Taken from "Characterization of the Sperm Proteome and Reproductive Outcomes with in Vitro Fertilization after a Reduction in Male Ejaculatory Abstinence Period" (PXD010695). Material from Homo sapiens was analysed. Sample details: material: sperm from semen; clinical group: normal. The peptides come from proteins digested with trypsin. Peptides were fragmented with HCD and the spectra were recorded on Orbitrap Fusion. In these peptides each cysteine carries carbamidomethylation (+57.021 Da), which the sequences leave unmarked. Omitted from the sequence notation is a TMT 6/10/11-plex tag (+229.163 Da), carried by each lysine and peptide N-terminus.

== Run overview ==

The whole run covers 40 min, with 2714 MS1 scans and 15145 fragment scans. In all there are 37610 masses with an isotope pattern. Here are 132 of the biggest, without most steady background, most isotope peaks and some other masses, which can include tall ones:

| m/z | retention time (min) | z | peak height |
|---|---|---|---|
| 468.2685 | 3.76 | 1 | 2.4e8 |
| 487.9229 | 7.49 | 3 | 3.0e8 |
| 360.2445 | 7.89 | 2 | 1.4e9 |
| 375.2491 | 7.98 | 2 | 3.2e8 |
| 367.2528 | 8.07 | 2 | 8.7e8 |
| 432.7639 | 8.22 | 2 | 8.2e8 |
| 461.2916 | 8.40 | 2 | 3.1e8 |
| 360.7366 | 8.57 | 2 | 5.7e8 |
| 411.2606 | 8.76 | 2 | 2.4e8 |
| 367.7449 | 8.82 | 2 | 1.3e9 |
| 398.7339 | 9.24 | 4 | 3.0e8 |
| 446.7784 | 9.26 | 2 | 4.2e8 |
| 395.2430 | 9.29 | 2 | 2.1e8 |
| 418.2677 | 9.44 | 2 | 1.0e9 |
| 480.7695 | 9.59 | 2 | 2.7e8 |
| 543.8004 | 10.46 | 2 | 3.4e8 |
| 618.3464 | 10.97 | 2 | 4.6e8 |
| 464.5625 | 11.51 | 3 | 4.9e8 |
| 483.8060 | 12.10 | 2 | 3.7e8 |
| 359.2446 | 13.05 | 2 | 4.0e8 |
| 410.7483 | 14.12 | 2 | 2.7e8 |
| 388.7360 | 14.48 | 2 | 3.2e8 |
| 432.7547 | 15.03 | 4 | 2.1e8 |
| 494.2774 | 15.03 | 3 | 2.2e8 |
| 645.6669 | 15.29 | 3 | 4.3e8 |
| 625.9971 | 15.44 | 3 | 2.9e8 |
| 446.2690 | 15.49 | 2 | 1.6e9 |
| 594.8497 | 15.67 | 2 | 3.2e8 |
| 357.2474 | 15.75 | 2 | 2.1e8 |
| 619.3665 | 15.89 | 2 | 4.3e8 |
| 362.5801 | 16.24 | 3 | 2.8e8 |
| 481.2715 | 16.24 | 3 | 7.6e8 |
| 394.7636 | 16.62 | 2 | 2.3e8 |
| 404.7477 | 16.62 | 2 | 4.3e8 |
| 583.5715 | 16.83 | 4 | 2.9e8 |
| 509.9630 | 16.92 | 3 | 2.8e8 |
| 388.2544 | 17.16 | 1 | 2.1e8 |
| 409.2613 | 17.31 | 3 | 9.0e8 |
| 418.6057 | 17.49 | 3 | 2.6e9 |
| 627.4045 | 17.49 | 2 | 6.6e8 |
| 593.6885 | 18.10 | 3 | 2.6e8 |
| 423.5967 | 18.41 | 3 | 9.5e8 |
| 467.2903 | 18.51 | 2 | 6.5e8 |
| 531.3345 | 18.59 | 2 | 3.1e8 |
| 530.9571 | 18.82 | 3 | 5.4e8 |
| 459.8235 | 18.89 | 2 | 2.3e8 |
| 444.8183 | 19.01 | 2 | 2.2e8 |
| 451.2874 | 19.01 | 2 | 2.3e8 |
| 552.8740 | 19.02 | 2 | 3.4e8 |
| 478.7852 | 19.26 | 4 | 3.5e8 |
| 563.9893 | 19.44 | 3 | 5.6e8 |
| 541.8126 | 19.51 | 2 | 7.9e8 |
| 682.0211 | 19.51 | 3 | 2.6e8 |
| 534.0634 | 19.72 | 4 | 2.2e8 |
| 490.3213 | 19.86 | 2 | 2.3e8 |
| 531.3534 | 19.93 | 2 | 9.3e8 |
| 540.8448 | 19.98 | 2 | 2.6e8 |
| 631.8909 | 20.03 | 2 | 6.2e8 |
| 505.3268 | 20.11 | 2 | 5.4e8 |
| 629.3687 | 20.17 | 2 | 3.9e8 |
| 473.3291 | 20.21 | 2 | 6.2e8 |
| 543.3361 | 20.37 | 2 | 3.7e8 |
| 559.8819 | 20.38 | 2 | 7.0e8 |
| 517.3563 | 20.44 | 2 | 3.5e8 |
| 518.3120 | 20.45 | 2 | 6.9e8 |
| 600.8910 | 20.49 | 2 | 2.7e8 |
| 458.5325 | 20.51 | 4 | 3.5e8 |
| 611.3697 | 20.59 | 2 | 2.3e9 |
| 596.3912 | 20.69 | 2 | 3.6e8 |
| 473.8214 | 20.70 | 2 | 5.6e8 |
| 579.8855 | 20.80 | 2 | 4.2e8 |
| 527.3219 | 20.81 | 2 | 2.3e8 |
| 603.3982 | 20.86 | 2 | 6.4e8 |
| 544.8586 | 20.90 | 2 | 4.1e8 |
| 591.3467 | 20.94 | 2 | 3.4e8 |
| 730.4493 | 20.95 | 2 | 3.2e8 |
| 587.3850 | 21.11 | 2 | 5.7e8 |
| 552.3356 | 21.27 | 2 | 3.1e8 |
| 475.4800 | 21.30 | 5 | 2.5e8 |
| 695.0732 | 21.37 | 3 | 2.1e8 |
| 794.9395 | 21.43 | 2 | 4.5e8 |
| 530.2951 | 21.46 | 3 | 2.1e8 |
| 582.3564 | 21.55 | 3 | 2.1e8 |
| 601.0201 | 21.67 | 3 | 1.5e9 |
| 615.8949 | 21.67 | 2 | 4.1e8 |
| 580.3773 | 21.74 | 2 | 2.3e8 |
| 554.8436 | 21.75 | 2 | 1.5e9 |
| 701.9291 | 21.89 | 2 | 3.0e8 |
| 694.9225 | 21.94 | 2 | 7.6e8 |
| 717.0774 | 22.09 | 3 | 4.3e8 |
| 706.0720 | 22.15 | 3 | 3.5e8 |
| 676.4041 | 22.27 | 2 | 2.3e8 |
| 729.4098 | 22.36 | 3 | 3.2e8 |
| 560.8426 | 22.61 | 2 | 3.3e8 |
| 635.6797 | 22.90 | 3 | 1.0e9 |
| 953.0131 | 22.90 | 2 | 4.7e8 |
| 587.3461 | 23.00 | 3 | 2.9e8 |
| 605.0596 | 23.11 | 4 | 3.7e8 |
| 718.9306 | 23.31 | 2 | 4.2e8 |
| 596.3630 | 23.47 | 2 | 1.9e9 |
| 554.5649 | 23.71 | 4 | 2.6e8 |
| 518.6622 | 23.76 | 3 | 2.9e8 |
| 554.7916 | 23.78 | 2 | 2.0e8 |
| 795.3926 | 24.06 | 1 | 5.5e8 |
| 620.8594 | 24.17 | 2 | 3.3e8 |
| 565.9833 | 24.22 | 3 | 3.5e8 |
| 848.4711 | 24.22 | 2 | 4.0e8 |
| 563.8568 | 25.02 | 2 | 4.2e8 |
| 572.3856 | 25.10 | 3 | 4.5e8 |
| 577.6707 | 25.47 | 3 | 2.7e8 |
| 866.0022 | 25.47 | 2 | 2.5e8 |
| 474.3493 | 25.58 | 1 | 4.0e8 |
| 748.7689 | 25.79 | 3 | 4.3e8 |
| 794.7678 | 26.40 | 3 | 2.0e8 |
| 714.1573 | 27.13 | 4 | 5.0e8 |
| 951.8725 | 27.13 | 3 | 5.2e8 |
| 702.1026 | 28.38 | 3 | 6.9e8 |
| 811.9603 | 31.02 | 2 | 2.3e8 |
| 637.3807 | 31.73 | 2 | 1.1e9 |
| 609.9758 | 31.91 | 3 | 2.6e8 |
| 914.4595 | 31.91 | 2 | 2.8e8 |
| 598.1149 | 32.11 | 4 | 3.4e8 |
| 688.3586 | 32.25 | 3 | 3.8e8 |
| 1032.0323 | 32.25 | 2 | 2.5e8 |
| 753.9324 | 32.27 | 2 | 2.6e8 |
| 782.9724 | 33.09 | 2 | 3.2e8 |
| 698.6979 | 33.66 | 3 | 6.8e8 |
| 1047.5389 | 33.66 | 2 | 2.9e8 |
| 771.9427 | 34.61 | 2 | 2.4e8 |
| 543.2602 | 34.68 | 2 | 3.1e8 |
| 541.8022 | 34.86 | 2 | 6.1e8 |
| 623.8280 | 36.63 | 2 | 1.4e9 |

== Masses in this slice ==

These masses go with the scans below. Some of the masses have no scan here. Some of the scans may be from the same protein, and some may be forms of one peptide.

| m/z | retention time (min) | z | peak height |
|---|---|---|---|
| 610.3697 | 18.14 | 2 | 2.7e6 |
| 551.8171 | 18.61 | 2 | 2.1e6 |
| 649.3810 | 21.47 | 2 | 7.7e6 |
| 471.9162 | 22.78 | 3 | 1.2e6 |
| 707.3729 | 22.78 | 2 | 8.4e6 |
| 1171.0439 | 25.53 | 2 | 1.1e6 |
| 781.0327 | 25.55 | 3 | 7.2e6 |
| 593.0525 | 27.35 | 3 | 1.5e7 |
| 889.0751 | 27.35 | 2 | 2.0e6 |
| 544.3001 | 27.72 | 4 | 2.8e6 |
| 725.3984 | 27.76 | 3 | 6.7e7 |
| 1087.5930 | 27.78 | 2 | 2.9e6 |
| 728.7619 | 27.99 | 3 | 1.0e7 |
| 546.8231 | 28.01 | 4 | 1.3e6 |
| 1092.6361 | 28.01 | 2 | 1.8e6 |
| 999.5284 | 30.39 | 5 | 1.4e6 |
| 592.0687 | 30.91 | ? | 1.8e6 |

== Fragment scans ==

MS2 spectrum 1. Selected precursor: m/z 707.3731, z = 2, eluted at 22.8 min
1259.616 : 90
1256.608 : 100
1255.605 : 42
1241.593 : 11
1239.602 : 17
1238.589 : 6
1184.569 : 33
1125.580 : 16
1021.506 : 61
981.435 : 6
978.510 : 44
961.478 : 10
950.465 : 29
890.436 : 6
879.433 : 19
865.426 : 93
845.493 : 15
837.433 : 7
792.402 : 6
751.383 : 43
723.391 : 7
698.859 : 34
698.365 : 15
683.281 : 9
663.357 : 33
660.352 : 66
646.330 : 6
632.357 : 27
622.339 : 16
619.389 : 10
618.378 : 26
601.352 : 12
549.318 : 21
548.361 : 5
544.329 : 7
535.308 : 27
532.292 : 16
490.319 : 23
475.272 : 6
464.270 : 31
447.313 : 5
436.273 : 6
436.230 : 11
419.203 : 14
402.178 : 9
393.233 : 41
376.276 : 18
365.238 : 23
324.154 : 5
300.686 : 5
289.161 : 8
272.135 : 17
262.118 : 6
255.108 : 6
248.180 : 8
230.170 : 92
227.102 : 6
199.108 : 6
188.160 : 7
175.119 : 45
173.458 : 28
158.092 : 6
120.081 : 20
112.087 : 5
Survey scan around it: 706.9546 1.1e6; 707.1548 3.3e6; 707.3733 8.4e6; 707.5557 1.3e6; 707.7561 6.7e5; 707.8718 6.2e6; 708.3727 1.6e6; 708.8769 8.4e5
Peak annotations: 175.119 y1, 289.161 y2, 436.230 y3, 549.318 y4, 663.357 y5, 792.402 y6, 879.433 y7, 950.465 y8, 1021.506 y9, 393.233 b1, 464.270 b2, 535.308 b3, 622.339 b4, 751.383 b5, 865.426 b6, 978.510 b7, 1125.580 b8, 158.092 y1-NH3, 272.135 y2-NH3, 419.203 y3-NH3, 532.292 y4-NH3, 646.330 y5-NH3, 961.478 b7-NH3, 365.238 a1, 436.273 a2, 723.391 a5, 837.433 a6, 698.365 prec-H2O²⁺, 698.859 prec-NH3²⁺, 262.118 int(FN), 112.087 imm R-NH3, 120.081 imm F, 230.170 tag ion
Top candidate: YAASENIFNR (secure)

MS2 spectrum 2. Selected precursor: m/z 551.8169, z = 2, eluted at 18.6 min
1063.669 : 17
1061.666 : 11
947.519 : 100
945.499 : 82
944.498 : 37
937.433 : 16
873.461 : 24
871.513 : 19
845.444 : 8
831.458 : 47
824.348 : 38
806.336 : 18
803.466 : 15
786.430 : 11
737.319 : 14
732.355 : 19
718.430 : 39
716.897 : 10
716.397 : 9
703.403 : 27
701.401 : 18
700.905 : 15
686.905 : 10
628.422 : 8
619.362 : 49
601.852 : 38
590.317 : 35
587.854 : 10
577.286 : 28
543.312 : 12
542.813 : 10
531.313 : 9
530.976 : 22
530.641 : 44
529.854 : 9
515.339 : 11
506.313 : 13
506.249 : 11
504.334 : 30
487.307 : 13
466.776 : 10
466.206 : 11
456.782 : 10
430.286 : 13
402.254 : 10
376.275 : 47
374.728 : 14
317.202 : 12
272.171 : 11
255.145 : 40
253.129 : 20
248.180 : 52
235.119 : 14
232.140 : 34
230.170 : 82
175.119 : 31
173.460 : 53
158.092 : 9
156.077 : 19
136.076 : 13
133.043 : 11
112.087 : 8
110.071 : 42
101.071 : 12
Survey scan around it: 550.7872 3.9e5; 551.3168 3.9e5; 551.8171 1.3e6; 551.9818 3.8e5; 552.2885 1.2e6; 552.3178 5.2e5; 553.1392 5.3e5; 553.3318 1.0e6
Peak annotations: 175.119 y1, 272.171 y2, 786.430 y6, 317.202 b1, 430.286 b2, 590.317 b3, 703.403 b4, 831.458 b5, 158.092 y1-NH3, 255.145 y2-NH3, 803.466 a5, 542.813 prec-H2O²⁺, 101.071 imm Q, 112.087 imm R-NH3, 133.043 imm C(cam), 230.170 tag ion, 543.312 prec-H2O²⁺ M+1
Top candidate: SICLQPR (secure)

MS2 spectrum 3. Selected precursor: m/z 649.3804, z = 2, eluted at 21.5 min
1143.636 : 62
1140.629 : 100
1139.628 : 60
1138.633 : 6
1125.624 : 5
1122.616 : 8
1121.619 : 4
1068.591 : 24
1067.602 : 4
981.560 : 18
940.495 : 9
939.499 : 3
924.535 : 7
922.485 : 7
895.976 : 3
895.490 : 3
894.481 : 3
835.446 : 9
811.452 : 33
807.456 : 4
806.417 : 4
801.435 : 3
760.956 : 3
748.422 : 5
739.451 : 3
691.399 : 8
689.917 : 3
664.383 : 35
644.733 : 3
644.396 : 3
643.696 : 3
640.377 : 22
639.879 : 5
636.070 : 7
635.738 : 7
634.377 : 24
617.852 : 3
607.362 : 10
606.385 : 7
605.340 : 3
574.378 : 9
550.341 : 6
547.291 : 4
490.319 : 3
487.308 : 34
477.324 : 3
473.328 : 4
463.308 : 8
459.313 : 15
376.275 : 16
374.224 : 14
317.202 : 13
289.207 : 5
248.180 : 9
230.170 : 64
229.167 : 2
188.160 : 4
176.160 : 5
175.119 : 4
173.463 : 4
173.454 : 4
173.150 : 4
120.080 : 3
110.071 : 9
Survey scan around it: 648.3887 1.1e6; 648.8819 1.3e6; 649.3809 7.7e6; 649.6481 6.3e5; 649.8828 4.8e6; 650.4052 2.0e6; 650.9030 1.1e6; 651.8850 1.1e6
Peak annotations: 376.275 y1, 463.308 y2, 550.341 y3, 607.362 y4, 664.383 y5, 811.452 y6, 924.535 y7, 981.560 y8, 317.202 b1, 374.224 b2, 487.308 b3, 634.377 b4, 691.399 b5, 748.422 b6, 835.446 b7, 922.485 b8, 289.207 a1, 459.313 a3, 606.385 a4, 807.456 a7, 640.377 prec-H2O²⁺, 120.080 imm F, 230.170 tag ion
Top candidate: SGLFGGSSK (secure)

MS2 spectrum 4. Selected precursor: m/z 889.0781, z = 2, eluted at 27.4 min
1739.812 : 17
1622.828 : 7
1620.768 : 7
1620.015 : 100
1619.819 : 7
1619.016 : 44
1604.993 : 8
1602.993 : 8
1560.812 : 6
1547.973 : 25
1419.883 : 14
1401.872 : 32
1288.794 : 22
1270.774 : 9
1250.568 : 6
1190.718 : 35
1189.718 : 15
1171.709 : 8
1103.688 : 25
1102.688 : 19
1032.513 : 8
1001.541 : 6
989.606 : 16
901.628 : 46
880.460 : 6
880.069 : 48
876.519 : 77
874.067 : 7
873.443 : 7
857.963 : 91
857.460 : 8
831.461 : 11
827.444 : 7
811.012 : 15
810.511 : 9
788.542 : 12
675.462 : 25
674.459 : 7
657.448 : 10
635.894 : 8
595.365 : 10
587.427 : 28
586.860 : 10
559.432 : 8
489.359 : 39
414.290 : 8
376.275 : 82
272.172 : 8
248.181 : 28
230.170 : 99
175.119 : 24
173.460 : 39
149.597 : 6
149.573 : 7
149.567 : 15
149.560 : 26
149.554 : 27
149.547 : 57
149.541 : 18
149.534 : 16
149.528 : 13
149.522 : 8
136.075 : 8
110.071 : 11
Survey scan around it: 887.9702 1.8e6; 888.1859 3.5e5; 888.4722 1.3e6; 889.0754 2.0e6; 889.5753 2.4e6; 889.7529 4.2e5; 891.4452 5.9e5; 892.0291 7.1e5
Peak annotations: 376.275 y1, 489.359 y2, 675.462 y4, 788.542 y5, 901.628 y6, 1103.688 y8, 1190.718 y9, 587.427 b1, 674.459 b2, 876.519 b4, 989.606 b5, 1102.688 b6, 1189.718 b7, 595.365 b7²⁺, 1288.794 b8, 1401.872 b9, 657.448 y4-H2O, 1171.709 b7-H2O, 1270.774 b8-H2O, 635.894 b8-H2O²⁺, 559.432 a1, 880.069 prec-H2O²⁺, 230.170 tag ion
Top candidate: KSSDILSVLK (secure)

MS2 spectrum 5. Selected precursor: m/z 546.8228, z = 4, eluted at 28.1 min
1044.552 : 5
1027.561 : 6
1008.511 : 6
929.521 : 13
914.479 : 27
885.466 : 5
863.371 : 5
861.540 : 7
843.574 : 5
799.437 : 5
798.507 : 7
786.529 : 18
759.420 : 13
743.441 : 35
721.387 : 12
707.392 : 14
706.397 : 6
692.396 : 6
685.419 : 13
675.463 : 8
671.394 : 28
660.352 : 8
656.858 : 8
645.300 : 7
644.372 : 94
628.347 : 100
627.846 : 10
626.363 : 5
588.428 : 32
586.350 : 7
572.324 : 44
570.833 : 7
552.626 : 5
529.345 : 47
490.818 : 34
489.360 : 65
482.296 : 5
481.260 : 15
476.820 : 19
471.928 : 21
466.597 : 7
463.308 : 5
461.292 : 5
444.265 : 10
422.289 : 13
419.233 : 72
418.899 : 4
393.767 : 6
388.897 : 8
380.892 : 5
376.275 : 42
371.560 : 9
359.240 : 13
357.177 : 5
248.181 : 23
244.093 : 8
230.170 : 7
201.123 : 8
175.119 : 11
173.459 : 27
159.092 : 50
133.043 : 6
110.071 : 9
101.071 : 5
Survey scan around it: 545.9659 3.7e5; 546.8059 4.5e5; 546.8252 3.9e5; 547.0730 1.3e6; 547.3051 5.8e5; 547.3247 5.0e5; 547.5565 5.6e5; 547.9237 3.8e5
Peak annotations: 376.275 y1, 489.360 y2, 588.428 y3, 786.529 y5, 393.767 y5²⁺, 444.265 b2, 572.324 b3, 671.394 b4, 914.479 b6, 1027.561 b7, 357.177 int(QDI), 101.071 imm Q, 230.170 tag ion
Top candidate: VDQVQDIVTGNPTVIK (secure)

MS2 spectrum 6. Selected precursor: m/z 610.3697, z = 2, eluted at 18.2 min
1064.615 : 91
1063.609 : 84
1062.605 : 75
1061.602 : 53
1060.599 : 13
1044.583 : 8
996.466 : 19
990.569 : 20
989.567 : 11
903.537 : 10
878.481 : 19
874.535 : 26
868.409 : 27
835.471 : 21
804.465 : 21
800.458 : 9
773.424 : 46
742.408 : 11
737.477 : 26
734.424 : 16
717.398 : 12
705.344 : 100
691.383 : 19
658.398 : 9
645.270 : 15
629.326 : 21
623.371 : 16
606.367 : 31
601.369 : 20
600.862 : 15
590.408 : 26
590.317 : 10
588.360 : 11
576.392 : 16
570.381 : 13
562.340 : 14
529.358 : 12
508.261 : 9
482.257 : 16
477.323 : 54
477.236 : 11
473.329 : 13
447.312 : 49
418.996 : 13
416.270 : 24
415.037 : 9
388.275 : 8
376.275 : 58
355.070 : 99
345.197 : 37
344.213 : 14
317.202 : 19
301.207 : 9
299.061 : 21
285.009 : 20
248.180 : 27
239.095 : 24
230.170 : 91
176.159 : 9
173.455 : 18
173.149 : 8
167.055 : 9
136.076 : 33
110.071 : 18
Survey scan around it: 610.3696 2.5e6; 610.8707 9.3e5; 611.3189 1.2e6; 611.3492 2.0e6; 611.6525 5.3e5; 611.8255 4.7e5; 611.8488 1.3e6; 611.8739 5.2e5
Peak annotations: nothing assigned
Top candidate: not identified

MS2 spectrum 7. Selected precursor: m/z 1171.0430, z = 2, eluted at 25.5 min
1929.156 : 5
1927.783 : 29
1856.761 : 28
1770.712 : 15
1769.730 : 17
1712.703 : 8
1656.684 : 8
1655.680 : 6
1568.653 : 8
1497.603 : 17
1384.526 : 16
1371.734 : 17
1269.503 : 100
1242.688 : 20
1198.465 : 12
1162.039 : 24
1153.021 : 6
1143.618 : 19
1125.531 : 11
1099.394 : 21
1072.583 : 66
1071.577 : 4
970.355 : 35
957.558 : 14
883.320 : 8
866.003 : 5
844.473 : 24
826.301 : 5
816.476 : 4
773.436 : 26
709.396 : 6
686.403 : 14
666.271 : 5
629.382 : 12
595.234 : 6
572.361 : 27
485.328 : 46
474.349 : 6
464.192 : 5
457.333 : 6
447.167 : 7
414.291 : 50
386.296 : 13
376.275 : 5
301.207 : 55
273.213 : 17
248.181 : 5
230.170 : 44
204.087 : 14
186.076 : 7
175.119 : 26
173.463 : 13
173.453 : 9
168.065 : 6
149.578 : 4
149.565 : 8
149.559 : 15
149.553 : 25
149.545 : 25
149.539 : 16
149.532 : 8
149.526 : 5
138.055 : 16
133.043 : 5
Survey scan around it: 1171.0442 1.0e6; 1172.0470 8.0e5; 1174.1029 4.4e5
Peak annotations: 175.119 y1, 464.192 y3, 595.234 y4, 666.271 y5, 826.301 y6, 883.320 y7, 970.355 y8, 1099.394 y9, 1198.465 y10, 1269.503 y11, 1384.526 y12, 1497.603 y13, 1568.653 y14, 1655.680 y15, 1712.703 y16, 1769.730 y17, 1856.761 y18, 1927.783 y19, 301.207 b1, 414.291 b2, 485.328 b3, 572.361 b4, 629.382 b5, 686.403 b6, 773.436 b7, 844.473 b8, 957.558 b9, 1072.583 b10, 1143.618 b11, 1242.688 b12, 1371.734 b13, 447.167 y3-NH3, 273.213 a1, 386.296 a2, 457.333 a3, 816.476 a8, 1162.039 prec-H2O²⁺, 133.043 imm C(cam), 230.170 tag ion, 1656.684 y15 M+1
Top candidate: ALASGGSALDAVESGCAMCER (secure)

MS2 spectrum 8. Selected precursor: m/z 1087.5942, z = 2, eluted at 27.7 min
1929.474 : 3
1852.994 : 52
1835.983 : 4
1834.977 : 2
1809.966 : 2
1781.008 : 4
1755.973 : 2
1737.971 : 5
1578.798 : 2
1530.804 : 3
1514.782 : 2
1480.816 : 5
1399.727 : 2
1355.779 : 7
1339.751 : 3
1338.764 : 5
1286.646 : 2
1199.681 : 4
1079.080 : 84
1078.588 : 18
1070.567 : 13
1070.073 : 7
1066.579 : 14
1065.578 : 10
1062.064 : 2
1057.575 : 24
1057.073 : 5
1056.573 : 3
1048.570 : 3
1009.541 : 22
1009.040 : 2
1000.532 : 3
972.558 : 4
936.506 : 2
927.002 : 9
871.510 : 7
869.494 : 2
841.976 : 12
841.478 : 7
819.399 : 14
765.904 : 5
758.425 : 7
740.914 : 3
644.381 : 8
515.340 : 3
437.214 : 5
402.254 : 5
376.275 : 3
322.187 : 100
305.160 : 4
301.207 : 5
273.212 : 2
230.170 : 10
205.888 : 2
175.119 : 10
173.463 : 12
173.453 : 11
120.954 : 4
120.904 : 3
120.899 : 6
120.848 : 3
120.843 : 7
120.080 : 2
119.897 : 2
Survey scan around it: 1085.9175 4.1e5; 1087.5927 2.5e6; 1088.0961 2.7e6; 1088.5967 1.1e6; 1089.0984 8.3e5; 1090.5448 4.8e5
Peak annotations: 175.119 y1, 322.187 y2, 437.214 y3, 819.399 y7, 1530.804 y13, 765.904 y13²⁺, 301.207 b1, 402.254 b2, 515.340 b3, 644.381 b4, 758.425 b5, 871.510 b6, 972.558 b7, 1199.681 b9, 1355.779 b10, 1737.971 b14, 869.494 b14²⁺, 1852.994 b15, 927.002 b15²⁺, 1000.532 b16²⁺, 305.160 y2-NH3, 1070.567 y9-H2O, 1286.646 y11-NH3, 1399.727 y12-NH3, 1338.764 b10-NH3, 1834.977 b15-H2O, 1835.983 b15-NH3, 273.212 a1, 1078.588 prec-H2O²⁺, 1079.080 prec-NH3²⁺, 120.080 imm F, 230.170 tag ion
Top candidate: ATLENITNLRPVGEDFR (secure)

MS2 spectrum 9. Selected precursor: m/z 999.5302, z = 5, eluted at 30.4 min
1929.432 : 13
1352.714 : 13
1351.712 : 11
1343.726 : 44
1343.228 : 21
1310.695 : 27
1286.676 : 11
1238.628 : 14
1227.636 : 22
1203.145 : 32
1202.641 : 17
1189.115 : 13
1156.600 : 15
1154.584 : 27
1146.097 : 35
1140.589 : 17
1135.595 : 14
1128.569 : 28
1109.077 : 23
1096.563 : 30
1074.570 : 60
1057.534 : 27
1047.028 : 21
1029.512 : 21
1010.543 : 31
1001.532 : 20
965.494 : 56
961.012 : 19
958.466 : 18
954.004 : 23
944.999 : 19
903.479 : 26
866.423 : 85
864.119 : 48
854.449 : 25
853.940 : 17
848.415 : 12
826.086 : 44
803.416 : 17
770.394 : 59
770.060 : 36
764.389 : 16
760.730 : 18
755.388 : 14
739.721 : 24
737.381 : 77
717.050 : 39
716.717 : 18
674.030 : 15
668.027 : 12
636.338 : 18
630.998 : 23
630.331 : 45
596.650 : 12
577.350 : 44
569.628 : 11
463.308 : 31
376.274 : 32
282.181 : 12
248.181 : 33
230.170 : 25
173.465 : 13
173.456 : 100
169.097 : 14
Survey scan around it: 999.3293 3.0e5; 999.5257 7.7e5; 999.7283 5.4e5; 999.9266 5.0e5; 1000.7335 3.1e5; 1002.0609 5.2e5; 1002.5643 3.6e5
Peak annotations: nothing assigned
Top candidate: none found

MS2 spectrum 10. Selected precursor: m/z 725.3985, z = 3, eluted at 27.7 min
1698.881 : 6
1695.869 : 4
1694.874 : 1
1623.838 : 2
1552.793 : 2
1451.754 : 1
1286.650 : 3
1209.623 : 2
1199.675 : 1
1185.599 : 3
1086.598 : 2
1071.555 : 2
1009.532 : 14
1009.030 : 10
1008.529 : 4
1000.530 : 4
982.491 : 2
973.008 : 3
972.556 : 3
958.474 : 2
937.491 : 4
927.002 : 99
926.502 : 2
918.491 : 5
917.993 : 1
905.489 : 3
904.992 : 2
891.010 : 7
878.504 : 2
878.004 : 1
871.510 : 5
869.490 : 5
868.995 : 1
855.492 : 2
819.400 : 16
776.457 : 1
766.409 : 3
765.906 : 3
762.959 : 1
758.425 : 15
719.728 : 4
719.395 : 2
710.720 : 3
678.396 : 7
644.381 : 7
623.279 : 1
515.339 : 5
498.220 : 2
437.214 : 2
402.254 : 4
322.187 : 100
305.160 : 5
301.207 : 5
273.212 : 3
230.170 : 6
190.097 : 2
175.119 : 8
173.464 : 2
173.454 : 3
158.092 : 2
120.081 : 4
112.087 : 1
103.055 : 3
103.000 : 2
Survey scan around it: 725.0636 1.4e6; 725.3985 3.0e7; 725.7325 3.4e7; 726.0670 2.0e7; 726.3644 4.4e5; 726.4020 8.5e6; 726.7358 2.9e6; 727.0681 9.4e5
Same neutral mass as scan 8, at another charge and at about the same time. Shared peaks include scan 8's b14²⁺, b15²⁺, b16²⁺, y1, y2, y3, y7 and y13²⁺.
Peak annotations: 175.119 y1, 322.187 y2, 437.214 y3, 623.279 y5, 819.400 y7, 765.906 y13²⁺, 937.491 y16²⁺, 301.207 b1, 402.254 b2, 515.339 b3, 644.381 b4, 758.425 b5, 871.510 b6, 972.556 b7, 1086.598 b8, 1199.675 b9, 678.396 b10²⁺, 776.457 b12²⁺, 869.490 b14²⁺, 927.002 b15²⁺, 1000.530 b16²⁺, 158.092 y1-NH3, 305.160 y2-NH3, 958.474 y8-NH3, 1071.555 y9-NH3, 1185.599 y10-NH3, 1286.650 y11-NH3, 917.993 b15-H2O²⁺, 918.491 b15-NH3²⁺, 273.212 a1, 719.395 prec-H2O³⁺, 719.728 prec-NH3³⁺, 498.220 int(PVGED), 112.087 imm R-NH3, 120.081 imm F, 230.170 tag ion, 766.409 y13²⁺ M+1
Top candidate: ATLENITNLRPVGEDFR (secure)

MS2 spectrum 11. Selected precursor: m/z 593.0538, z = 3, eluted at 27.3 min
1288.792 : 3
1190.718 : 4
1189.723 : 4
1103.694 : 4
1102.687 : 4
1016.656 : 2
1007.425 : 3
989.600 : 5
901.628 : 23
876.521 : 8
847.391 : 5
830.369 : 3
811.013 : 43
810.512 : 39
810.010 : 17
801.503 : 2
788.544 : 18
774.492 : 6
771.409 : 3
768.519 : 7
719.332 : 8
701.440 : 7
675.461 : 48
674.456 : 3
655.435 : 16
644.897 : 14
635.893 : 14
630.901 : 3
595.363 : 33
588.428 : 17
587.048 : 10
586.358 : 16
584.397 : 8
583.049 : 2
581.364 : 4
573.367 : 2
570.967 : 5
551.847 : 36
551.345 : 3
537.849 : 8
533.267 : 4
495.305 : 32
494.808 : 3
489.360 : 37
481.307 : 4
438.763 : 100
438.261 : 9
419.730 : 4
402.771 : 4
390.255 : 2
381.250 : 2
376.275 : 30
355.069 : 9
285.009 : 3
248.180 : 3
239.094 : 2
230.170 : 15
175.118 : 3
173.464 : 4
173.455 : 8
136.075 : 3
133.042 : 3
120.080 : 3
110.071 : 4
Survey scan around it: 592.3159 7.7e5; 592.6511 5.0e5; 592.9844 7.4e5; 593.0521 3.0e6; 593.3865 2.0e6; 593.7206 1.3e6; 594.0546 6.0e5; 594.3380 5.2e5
The same neutral mass as scan 4, in a different charge state and at about the same time. Recurring here: scan 4's b8, y1, y2, y4, y5, y6, y8 and y9.
Peak annotations: 376.275 y1, 489.360 y2, 588.428 y3, 675.461 y4, 788.544 y5, 901.628 y6, 1016.656 y7, 1103.694 y8, 1190.718 y9, 674.456 b2, 381.250 b3²⁺, 876.521 b4, 438.763 b4²⁺, 989.600 b5, 495.305 b5²⁺, 1102.687 b6, 551.847 b6²⁺, 1189.723 b7, 595.363 b7²⁺, 1288.792 b8, 644.897 b8²⁺, 701.440 b9²⁺, 586.358 b7-H2O²⁺, 635.893 b8-H2O²⁺, 587.048 prec-H2O³⁺, 230.170 tag ion
Top candidate: KSSDILSVLK (secure)

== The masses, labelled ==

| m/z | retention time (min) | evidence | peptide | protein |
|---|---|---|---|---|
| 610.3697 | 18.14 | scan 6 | not assigned | - |
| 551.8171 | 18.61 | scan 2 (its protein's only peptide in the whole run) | SICLQPR | FBXW2 (rests on one peptide) |
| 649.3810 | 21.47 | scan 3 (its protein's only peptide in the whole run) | SGLFGGSSK | NAPA (rests on one peptide) |
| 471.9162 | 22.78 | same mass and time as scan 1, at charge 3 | YAASENIFNR | PPP4R1 |
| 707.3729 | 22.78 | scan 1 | YAASENIFNR | PPP4R1 |
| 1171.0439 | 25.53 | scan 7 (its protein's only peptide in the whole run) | ALASGGSALDAVESGCAMCER | AGA (rests on one peptide) |
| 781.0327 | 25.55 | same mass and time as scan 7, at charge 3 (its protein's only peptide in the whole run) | ALASGGSALDAVESGCAMCER | AGA (rests on one peptide) |
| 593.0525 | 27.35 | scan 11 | KSSDILSVLK | IQGAP2 |
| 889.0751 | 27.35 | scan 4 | KSSDILSVLK | IQGAP2 |
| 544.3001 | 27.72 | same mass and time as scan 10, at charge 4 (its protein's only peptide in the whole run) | ATLENITNLRPVGEDFR | CZIB (rests on one peptide) |
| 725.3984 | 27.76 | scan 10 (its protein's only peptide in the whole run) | ATLENITNLRPVGEDFR | CZIB (rests on one peptide) |
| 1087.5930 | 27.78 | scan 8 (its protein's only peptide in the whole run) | ATLENITNLRPVGEDFR | CZIB (rests on one peptide) |
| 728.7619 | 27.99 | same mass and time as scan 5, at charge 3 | VDQVQDIVTGNPTVIK | IQGAP2 |
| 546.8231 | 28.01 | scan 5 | VDQVQDIVTGNPTVIK | IQGAP2 |
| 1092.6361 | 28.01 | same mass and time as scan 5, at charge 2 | VDQVQDIVTGNPTVIK | IQGAP2 |
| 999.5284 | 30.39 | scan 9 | not assigned | - |
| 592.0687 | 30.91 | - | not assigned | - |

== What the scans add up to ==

- Scans 4, 5 and 11: 2 peptides of Ras GTPase-activating-like protein IQGAP2 (IQGAP2, Q13576). These scans cover residues 553-562 and 951-966 of its 1575 residues.